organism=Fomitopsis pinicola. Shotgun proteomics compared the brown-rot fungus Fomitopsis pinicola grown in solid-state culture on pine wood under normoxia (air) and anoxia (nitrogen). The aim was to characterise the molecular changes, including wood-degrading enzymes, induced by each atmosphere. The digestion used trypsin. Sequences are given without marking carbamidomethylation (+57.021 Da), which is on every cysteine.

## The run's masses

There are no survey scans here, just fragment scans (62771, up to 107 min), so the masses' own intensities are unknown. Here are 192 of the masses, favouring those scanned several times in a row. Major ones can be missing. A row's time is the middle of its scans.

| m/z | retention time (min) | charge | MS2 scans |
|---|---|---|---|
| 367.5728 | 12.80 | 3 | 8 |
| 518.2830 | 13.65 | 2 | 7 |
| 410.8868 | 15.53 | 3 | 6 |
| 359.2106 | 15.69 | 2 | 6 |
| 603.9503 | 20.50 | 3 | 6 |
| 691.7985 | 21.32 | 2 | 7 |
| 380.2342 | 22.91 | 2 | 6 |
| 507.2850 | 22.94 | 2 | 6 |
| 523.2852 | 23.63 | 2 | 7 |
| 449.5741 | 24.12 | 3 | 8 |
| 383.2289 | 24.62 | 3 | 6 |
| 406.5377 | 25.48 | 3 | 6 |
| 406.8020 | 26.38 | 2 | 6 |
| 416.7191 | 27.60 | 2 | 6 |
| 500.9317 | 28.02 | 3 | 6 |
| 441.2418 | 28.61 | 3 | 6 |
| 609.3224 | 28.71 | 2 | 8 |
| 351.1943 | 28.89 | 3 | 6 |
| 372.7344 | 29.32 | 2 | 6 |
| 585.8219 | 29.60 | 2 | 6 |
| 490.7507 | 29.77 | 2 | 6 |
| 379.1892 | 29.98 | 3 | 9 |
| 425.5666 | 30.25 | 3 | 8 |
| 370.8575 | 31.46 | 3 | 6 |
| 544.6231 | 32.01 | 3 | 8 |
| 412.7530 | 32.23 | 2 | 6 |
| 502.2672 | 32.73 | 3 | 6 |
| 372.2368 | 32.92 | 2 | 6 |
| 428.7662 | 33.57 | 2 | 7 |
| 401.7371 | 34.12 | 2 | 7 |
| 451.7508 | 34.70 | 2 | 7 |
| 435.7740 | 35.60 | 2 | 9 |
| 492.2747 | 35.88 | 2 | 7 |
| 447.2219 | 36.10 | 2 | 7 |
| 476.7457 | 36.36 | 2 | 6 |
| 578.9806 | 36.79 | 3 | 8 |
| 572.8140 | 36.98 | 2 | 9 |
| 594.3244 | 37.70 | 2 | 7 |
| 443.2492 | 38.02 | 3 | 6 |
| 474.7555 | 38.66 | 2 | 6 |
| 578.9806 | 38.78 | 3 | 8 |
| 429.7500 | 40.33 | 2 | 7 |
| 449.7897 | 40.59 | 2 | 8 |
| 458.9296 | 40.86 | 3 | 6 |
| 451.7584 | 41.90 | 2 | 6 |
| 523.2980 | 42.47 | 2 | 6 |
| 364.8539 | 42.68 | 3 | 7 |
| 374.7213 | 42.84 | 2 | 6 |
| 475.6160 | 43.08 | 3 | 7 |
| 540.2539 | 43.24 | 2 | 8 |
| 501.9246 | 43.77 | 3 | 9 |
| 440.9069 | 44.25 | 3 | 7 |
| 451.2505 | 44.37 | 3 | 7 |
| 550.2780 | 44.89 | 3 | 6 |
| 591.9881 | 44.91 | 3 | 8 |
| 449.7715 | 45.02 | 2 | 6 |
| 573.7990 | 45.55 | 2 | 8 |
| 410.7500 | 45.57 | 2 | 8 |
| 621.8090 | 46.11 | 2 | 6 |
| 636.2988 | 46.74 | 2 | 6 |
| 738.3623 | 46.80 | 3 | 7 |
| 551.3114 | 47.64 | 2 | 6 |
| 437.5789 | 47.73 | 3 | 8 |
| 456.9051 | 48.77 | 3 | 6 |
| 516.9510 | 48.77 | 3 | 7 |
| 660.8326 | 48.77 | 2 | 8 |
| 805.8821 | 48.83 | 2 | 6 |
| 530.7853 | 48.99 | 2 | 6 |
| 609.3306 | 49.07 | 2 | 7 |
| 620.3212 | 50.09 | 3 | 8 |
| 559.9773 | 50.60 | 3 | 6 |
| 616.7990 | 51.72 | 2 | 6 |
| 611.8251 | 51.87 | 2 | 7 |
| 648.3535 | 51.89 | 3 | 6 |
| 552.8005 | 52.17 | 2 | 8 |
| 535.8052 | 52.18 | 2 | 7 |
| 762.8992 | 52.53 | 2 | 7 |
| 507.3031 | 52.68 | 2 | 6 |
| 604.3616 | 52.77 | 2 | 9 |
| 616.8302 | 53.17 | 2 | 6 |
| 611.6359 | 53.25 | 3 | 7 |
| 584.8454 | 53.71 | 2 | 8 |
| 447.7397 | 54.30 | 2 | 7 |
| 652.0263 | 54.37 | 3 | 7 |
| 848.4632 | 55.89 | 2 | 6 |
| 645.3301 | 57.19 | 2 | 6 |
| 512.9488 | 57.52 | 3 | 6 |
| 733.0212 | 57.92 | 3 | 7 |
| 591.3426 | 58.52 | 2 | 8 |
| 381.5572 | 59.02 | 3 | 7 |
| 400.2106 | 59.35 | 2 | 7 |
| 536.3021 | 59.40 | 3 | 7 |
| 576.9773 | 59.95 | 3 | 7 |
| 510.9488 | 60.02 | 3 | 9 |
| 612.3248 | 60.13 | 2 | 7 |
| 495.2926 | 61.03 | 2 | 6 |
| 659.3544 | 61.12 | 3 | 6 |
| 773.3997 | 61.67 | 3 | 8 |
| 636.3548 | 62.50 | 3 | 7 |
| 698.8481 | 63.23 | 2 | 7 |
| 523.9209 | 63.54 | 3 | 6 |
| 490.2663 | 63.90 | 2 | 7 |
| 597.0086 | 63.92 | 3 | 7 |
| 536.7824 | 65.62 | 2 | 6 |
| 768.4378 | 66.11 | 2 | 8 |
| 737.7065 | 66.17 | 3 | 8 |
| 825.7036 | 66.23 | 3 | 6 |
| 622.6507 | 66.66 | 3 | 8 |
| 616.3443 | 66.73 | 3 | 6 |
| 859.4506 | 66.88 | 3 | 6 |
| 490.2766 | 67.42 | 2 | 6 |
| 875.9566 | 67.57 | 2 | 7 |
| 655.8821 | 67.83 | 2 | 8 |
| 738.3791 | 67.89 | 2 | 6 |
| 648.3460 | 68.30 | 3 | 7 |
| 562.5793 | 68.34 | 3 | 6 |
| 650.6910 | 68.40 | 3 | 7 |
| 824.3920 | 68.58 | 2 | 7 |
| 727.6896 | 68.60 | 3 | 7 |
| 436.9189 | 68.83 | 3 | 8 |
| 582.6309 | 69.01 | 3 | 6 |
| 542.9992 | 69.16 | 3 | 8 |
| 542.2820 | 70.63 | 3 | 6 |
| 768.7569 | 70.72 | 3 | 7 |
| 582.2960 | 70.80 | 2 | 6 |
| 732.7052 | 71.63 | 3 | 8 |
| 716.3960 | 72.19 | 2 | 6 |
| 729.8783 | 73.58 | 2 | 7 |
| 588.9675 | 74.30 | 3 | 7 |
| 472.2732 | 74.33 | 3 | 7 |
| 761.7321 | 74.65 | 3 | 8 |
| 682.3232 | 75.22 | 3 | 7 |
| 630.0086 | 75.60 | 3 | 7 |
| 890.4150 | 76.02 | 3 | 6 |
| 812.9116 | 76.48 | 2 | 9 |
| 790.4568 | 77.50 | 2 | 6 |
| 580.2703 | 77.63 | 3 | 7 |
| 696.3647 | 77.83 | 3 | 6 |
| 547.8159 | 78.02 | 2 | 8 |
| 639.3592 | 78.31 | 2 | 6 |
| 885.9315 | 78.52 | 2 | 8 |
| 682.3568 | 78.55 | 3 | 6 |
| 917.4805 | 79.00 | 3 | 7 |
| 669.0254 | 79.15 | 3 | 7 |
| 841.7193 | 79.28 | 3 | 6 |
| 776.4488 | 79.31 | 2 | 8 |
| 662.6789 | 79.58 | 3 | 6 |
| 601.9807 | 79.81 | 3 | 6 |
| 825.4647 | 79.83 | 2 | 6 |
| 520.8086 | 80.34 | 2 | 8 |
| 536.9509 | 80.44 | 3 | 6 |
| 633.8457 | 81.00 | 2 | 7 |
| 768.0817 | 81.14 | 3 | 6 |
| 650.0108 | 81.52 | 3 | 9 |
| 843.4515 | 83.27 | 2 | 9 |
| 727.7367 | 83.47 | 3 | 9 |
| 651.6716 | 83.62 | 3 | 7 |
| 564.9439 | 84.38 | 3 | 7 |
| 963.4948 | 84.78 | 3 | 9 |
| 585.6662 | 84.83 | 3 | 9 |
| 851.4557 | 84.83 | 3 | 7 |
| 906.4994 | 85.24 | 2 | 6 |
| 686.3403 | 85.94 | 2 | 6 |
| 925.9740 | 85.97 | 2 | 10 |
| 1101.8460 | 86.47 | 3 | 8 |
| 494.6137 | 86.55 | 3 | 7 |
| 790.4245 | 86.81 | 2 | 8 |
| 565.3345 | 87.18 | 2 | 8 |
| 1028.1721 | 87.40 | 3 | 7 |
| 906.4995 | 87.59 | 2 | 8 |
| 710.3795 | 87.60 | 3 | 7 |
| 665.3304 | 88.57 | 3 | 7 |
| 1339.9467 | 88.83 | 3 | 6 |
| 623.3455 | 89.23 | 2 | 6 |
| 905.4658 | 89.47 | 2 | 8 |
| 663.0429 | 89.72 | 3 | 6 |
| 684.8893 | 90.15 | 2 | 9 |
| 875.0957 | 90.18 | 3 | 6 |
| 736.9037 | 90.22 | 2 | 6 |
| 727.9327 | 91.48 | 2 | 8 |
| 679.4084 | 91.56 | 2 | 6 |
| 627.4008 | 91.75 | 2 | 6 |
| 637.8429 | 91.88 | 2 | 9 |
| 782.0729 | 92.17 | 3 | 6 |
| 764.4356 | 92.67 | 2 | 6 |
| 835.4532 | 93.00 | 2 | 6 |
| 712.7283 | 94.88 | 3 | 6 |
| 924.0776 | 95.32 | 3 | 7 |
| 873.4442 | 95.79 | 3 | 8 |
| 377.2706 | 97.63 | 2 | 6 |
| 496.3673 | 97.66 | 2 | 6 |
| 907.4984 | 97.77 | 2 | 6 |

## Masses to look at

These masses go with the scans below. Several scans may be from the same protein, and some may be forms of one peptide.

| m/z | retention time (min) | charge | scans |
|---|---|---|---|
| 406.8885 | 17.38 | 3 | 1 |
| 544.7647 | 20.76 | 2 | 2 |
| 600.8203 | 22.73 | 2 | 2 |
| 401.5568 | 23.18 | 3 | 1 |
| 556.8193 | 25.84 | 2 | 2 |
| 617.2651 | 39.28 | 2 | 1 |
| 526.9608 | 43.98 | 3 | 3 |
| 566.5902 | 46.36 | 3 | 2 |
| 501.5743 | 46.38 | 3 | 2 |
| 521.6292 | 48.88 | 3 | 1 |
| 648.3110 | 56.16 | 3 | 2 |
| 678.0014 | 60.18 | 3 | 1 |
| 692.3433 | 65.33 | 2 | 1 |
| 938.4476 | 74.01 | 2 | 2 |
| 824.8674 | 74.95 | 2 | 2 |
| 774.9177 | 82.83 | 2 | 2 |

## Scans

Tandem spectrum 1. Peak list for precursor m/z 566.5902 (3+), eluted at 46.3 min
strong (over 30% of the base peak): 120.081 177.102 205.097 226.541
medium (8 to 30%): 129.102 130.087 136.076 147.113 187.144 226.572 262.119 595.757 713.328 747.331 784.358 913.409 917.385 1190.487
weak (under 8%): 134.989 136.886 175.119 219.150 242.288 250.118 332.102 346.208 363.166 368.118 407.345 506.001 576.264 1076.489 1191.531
Best candidate: GFGFVNYEAHDDAQK, 99%
From: Polyadenylate-binding protein (FOMPIDRAFT_1126356, S8E172, Fomitopsis schrenkii)
Fragment assignments:
m/z 177.102: a2
m/z 120.081: imm(F)
m/z 205.097: b2
m/z 129.102: y1-18
m/z 147.113: y1
m/z 913.409: y8
m/z 784.358: y7
m/z 595.757: y10^2
m/z 130.087: y1-17
m/z 747.331: y13^2
m/z 136.076: imm(Y)
m/z 262.119: b3
m/z 713.328: y6
m/z 576.264: y5
m/z 346.208: y3
m/z 368.118: HDD internal

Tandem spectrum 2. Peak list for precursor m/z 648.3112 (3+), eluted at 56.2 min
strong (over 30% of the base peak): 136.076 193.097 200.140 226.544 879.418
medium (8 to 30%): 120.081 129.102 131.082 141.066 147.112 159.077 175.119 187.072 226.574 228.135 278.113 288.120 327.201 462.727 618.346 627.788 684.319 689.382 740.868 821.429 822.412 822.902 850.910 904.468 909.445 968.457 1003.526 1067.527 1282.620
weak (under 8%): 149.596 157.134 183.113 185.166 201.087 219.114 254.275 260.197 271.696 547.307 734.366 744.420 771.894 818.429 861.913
Best candidate: GYGFVHYETAEAAESAIK, 99%
From: Polyadenylate-binding protein (FOMPIDRAFT_1126356, S8E172, Fomitopsis schrenkii)
Fragment assignments:
m/z 136.076: imm(Y)
m/z 193.097: a2
m/z 129.102: y1-18
m/z 120.081: imm(F)
m/z 288.120: AES internal
m/z 689.382: y7
m/z 147.112: y1
m/z 618.346: y6
m/z 278.113: b3
m/z 1282.620: y12
m/z 547.307: y5
m/z 818.429: y8
m/z 861.913: y16^2
m/z 260.197: y2
Probably co-isolated: NLVM[Oxidation]SFNQIGR [z=2] - y1 175.119, b2 228.135, b3 327.201, y7 821.429, y8 968.457, y9 1067.527

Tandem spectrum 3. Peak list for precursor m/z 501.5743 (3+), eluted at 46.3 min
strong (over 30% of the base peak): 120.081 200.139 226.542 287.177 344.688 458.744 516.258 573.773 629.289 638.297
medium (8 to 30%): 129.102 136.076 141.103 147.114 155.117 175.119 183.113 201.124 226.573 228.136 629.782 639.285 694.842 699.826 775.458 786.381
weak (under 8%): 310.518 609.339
Best candidate: NLEDDIDDERLR, 99%
From: Polyadenylate-binding protein (FOMPIDRAFT_1126356, S8E172, Fomitopsis schrenkii)
Fragment assignments:
m/z 200.139: a2
m/z 638.297: y10^2
m/z 573.773: y9^2
m/z 287.177: y4^2
m/z 458.744: y7^2
m/z 629.289: y10-18^2
m/z 344.688: y5^2
m/z 516.258: y8^2
m/z 175.119: y1
m/z 786.381: y6-17
m/z 629.782: y10-17^2
m/z 228.136: b2
m/z 694.842: y11^2

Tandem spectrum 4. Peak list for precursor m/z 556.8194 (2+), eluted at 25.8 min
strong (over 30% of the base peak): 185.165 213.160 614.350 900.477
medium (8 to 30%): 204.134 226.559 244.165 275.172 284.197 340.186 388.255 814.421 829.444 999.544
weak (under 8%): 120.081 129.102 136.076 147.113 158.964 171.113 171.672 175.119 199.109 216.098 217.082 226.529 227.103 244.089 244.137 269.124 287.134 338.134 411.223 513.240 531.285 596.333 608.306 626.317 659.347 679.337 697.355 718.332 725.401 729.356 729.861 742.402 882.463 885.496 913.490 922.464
Best candidate: IVASQPELAGK, 99%
From: Polyadenylate-binding protein (FOMPIDRAFT_1126356, S8E172, Fomitopsis schrenkii)
Fragment assignments:
m/z 185.165: a2
m/z 900.477: y9
m/z 614.350: y6
m/z 213.160: b2
m/z 829.444: y8
m/z 340.186: PEL internal
m/z 388.255: y4
m/z 275.172: y3
m/z 999.544: y10
m/z 284.197: b3
m/z 204.134: y2
m/z 129.102: y1-18
m/z 171.113: VA internal
m/z 227.103: PE internal
m/z 411.223: PELA internal
m/z 147.113: y1
m/z 287.134: ASQ internal
m/z 882.463: y9-18
m/z 742.402: y7
m/z 269.124: ASQ-18 internal
m/z 596.333: b6
m/z 216.098: SQ internal
m/z 199.109: PE-28 internal

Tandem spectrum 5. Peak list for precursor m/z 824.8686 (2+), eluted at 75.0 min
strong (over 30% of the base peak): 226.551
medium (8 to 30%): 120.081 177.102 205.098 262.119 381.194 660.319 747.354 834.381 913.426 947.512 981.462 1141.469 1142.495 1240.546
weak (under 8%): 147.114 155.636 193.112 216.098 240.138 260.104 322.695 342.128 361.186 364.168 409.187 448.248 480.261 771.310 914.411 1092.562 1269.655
Best candidate: GFGFVCFSSPDEATK, 99%
From: Polyadenylate-binding protein (FOMPIDRAFT_1126356, S8E172, Fomitopsis schrenkii)
Fragment assignments:
m/z 1141.469: y10
m/z 834.381: y8
m/z 120.081: imm(F)
m/z 981.462: y9
m/z 262.119: b3
m/z 381.194: a4
m/z 177.102: a2
m/z 660.319: y6
m/z 1240.546: y11
m/z 205.098: b2
m/z 747.354: y7
m/z 147.114: y1
m/z 409.187: b4
m/z 342.128: PDE internal
m/z 448.248: y4

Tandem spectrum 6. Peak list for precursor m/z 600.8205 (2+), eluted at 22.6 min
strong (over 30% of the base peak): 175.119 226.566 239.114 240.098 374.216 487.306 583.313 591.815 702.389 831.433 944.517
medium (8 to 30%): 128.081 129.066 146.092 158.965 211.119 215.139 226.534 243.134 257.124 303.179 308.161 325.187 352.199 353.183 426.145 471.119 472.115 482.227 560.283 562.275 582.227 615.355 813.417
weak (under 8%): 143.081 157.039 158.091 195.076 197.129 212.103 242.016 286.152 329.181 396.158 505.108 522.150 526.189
Best candidate: QQLESQIAQR, 99%
From: Polyadenylate-binding protein (FOMPIDRAFT_1126356, S8E172, Fomitopsis schrenkii)
Fragment assignments:
m/z 702.389: y6
m/z 944.517: y8
m/z 831.433: y7
m/z 591.815: precursor-18^2
m/z 240.098: b2-17
m/z 239.114: b2-18
m/z 374.216: y3
m/z 175.119: y1
m/z 487.306: y4
m/z 353.183: b3-17
m/z 257.124: b2
m/z 615.355: y5
m/z 243.134: LE internal
m/z 813.417: y7-18
m/z 352.199: b3-18
m/z 215.139: LE-28 internal
m/z 303.179: y2
m/z 482.227: b4-17
m/z 286.152: y2-17
m/z 329.181: SQI internal
m/z 158.091: y1-17

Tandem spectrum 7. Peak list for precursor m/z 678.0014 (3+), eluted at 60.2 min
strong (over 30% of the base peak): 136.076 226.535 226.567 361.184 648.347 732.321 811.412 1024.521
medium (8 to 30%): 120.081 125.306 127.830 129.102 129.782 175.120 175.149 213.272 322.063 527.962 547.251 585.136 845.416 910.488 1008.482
Best candidate: RSLGYAYVNYLNAADGER, 99%
From: Polyadenylate-binding protein (FOMPIDRAFT_1126356, S8E172, Fomitopsis schrenkii)
Fragment assignments:
m/z 136.076: imm(Y)
m/z 732.321: y7
m/z 811.412: b7
m/z 1024.521: b9
m/z 361.184: y3
m/z 648.347: b6
m/z 175.120: y1
m/z 845.416: y8
m/z 910.488: b8
m/z 547.251: y5
m/z 1008.482: y9

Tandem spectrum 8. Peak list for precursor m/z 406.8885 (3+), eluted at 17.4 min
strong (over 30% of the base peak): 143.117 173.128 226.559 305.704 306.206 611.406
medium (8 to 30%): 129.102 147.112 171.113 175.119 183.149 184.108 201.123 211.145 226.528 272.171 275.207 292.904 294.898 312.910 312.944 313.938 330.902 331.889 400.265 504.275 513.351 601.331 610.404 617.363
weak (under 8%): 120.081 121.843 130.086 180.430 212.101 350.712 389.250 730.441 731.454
Best candidate: AVNGM[Oxidation]LLNDKK, 99%
From: Polyadenylate-binding protein (FOMPIDRAFT_1126356, S8E172, Fomitopsis schrenkii)
Fragment assignments:
m/z 143.117: a2
m/z 129.102: y1-18
m/z 147.112: y1
m/z 504.275: y4
m/z 617.363: y5
m/z 275.207: y2
m/z 171.113: b2
m/z 130.086: y1-17
m/z 730.441: y6

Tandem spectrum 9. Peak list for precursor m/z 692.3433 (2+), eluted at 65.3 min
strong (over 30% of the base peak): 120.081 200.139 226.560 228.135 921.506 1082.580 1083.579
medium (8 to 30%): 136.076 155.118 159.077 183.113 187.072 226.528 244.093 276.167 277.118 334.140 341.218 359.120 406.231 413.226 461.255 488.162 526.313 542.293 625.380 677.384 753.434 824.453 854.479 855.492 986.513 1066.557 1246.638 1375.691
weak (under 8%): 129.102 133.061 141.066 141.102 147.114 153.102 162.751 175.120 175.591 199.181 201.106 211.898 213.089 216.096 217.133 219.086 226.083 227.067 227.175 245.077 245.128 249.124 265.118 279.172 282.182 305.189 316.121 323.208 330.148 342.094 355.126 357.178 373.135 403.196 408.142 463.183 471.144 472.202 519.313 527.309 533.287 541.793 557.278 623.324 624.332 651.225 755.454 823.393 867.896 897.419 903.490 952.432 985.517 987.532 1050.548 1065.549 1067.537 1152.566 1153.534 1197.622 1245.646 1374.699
Best candidate: GEFEPFGTITSAK, 99%
From: Polyadenylate-binding protein (FOMPIDRAFT_1126356, S8E172, Fomitopsis schrenkii)
Fragment assignments:
m/z 200.139: y2-18
m/z 120.081: imm(F)
m/z 921.506: y9
m/z 187.072: b2
m/z 461.255: y9^2
m/z 334.140: b3
m/z 677.384: y7
m/z 824.453: y8
m/z 406.231: y4
m/z 159.077: a2
m/z 129.102: y1-18
m/z 1050.548: y10
m/z 519.313: y5
m/z 903.490: y9-18
m/z 147.114: y1
m/z 1197.622: y11
m/z 463.183: b4
m/z 403.196: PFGT internal
Probably co-isolated: NLIDQDEYPMTQVIHTR [z=3] - y1 175.120, b2 228.135, y2 276.167, b3 341.218, y3 413.226, y4 526.313, y5 625.380, y6 753.434, y9 1082.580, y10 1245.646

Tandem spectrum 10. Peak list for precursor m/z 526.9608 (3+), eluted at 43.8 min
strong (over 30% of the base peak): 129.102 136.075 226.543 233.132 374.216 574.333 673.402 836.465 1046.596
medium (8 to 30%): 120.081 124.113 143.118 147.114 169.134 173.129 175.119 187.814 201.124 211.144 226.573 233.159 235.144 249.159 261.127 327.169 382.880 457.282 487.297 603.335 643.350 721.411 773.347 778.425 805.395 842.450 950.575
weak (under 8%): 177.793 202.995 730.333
Best candidate: M[Oxidation]IGSKPLYVSLAQR, 99%
From: Polyadenylate-binding protein (FOMPIDRAFT_1126356, S8E172, Fomitopsis schrenkii)
Fragment assignments:
m/z 574.333: y5
m/z 233.132: a2
m/z 136.075: imm(Y)
m/z 1046.596: y9
m/z 673.402: y6
m/z 836.465: y7
m/z 374.216: y3
m/z 603.335: b11^2
m/z 487.297: y4
m/z 175.119: y1
m/z 173.129: SL-28 internal
m/z 201.124: SL internal
m/z 261.127: b2
m/z 211.144: PL internal

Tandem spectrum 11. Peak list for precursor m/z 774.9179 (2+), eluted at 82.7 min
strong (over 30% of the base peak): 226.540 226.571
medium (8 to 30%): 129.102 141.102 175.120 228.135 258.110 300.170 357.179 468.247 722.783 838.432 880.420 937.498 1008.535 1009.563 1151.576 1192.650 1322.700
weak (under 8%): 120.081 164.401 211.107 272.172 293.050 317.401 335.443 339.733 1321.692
Best candidate: VQEALAVLQEFSSK, 90%
From: Polyadenylate-binding protein (FOMPIDRAFT_1126356, S8E172, Fomitopsis schrenkii)
Fragment assignments:
m/z 228.135: b2
m/z 1008.535: y9
m/z 937.498: y8
m/z 1192.650: y11
m/z 838.432: y7
m/z 129.102: y1-18
m/z 357.179: b3
m/z 468.247: y4
m/z 1322.700: y12 M+1
m/z 1321.692: y12
m/z 120.081: imm(F)
m/z 211.107: b2-17

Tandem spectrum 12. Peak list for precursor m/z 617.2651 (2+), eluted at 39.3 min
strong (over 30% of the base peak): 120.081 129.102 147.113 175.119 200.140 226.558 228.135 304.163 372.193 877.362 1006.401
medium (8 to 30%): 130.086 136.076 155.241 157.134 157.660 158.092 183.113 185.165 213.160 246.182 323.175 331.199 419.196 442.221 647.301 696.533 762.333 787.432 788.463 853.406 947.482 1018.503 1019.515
Best candidate: NLEDDIDDER, 99%
From: Polyadenylate-binding protein (FOMPIDRAFT_1126356, S8E172, Fomitopsis schrenkii)
Fragment assignments:
m/z 200.140: a2
m/z 1006.401: y8
m/z 175.119: y1
m/z 304.163: y2
m/z 228.135: b2
m/z 877.362: y7
m/z 647.301: y5
m/z 762.333: y6
m/z 419.196: y3
m/z 158.092: y1-17

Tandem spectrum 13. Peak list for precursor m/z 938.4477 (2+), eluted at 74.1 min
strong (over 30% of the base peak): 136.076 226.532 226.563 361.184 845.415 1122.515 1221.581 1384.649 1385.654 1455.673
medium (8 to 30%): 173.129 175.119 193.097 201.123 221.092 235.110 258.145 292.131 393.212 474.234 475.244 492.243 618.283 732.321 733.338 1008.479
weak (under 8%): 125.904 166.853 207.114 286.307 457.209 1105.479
Against scan 7, this peptide measures about 156.10 Da lighter. The peaks in common include scan 7's y1, y3, y7, y8 and y9. Shifted by that mass: that scan's b6 to 492.243 (b5 here).
Best candidate: SLGYAYVNYLNAADGER, 99%
From: Polyadenylate-binding protein (FOMPIDRAFT_1126356, S8E172, Fomitopsis schrenkii)
Fragment assignments:
m/z 1122.515: y10
m/z 1221.581: y11
m/z 361.184: y3
m/z 136.076: imm(Y)
m/z 1385.654: y12 M+1
m/z 845.415: y8
m/z 1384.649: y12
m/z 1455.673: y13
m/z 201.123: b2
m/z 258.145: b3
m/z 173.129: a2
m/z 1008.479: y9
m/z 732.321: y7
m/z 474.234: b5-18
m/z 618.283: y6
m/z 292.131: GYA internal
m/z 221.092: GY internal
m/z 175.119: y1
m/z 193.097: GY-28 internal
m/z 235.110: YA internal
m/z 492.243: b5
m/z 1105.479: y10-17
m/z 207.114: YA-28 internal

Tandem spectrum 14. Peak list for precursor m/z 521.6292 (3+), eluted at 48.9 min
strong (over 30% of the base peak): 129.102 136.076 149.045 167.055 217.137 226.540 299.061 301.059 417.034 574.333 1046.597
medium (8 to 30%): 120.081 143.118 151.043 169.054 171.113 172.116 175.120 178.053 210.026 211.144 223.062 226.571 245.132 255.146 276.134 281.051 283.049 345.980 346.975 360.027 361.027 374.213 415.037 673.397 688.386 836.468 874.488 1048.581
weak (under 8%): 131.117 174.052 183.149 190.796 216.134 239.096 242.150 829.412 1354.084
Relative to scan 10, this peptide measures about 15.99 Da lighter. Recurring here: that scan's y1, y3, y5, y6, y7 and y9. Moved by the same mass: scan 10's b2 to 245.132.
Best candidate: MIGSKPLYVSLAQR, 99%
From: Polyadenylate-binding protein (FOMPIDRAFT_1126356, S8E172, Fomitopsis schrenkii)
Fragment assignments:
m/z 217.137: a2
m/z 1046.597: y9
m/z 574.333: y5
m/z 136.076: imm(Y)
m/z 836.468: y7
m/z 673.397: y6
m/z 175.120: y1
m/z 374.213: y3
m/z 245.132: b2

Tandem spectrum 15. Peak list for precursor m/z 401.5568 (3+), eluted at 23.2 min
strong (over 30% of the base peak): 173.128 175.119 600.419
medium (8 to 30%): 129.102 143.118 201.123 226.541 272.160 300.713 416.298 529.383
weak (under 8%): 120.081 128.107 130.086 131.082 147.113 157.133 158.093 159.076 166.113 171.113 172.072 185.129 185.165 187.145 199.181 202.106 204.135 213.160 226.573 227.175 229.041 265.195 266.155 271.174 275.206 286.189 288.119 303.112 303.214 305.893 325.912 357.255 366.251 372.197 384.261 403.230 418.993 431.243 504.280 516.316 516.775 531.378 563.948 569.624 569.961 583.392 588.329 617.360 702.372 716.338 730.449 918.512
Relative to scan 8, the neutral mass is about 16.00 Da lighter. The peaks in common include scan 8's b2, y1, y2, y4, y5 and y6.
Best candidate: AVNGMLLNDKK, 90%
From: Polyadenylate-binding protein (FOMPIDRAFT_1126356, S8E172, Fomitopsis schrenkii)
Fragment assignments:
m/z 143.118: a2
m/z 129.102: y1-18
m/z 730.449: y6
m/z 171.113: b2
m/z 147.113: y1
m/z 275.206: y2
m/z 617.360: y5
m/z 130.086: y1-17
m/z 918.512: y8
m/z 504.280: y4
m/z 516.775: y9^2
m/z 431.243: y7^2

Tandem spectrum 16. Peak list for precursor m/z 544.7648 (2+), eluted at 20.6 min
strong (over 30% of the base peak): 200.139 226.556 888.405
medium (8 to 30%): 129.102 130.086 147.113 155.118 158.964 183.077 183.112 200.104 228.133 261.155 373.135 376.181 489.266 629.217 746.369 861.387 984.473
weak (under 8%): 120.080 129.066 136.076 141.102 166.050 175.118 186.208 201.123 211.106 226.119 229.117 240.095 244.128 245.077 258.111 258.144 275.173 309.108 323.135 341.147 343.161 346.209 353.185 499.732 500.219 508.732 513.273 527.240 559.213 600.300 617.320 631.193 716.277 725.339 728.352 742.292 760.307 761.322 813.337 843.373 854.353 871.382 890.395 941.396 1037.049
Best candidate: NLDEQIDNK, 99%
From: Polyadenylate-binding protein (FOMPIDRAFT_1126356, S8E172, Fomitopsis schrenkii)
Fragment assignments:
m/z 200.139: a2
m/z 861.387: y7
m/z 261.155: y2
m/z 129.102: y1-18
m/z 376.181: y3
m/z 228.133: b2
m/z 147.113: y1
m/z 130.086: y1-17
m/z 489.266: y4
m/z 373.135: DEQ internal
m/z 746.369: y6
m/z 211.106: b2-17
m/z 244.128: y2-17
m/z 201.123: LD-28 internal
m/z 229.117: LD internal
m/z 728.352: y6-18
m/z 600.300: y5-17
m/z 617.320: y5
m/z 343.161: b3
m/z 245.077: DE internal
m/z 843.373: y7-18

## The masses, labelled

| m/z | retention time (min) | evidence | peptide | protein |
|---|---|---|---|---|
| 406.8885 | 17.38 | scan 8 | AVNGM[Oxidation]LLNDKK | Polyadenylate-binding protein (S8E172) |
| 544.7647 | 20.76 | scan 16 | NLDEQIDNK | Polyadenylate-binding protein (S8E172) |
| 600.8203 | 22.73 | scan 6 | QQLESQIAQR | Polyadenylate-binding protein (S8E172) |
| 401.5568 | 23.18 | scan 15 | AVNGMLLNDKK | Polyadenylate-binding protein (S8E172) |
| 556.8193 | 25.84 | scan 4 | IVASQPELAGK | Polyadenylate-binding protein (S8E172) |
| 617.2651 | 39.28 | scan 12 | NLEDDIDDER | Polyadenylate-binding protein (S8E172) |
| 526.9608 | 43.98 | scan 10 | M[Oxidation]IGSKPLYVSLAQR | Polyadenylate-binding protein (S8E172) |
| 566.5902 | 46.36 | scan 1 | GFGFVNYEAHDDAQK | Polyadenylate-binding protein (S8E172) |
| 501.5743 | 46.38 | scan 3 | NLEDDIDDERLR | Polyadenylate-binding protein (S8E172) |
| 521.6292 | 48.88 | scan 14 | MIGSKPLYVSLAQR | Polyadenylate-binding protein (S8E172) |
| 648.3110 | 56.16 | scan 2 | GYGFVHYETAEAAESAIK | Polyadenylate-binding protein (S8E172) |
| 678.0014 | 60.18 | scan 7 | RSLGYAYVNYLNAADGER | Polyadenylate-binding protein (S8E172) |
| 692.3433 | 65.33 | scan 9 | GEFEPFGTITSAK | Polyadenylate-binding protein (S8E172) |
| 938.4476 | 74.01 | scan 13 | SLGYAYVNYLNAADGER | Polyadenylate-binding protein (S8E172) |
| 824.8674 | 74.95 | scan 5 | GFGFVCFSSPDEATK | Polyadenylate-binding protein (S8E172) |
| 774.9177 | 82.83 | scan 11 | VQEALAVLQEFSSK | Polyadenylate-binding protein (S8E172) |

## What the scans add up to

- Scans 1, 2, 3, 4, 5, 6, 7, 8, 9, 10, 11, 12, 13, 14, 15 and 16: 14 peptides of Polyadenylate-binding protein (FOMPIDRAFT_1126356, S8E172, Fomitopsis schrenkii). These scans cover residues 45-62, 100-108, 135-163, 228-242, 296-320, 331-345, 354-367, 373-382, 576-586 and 613-626 of its 632 residues.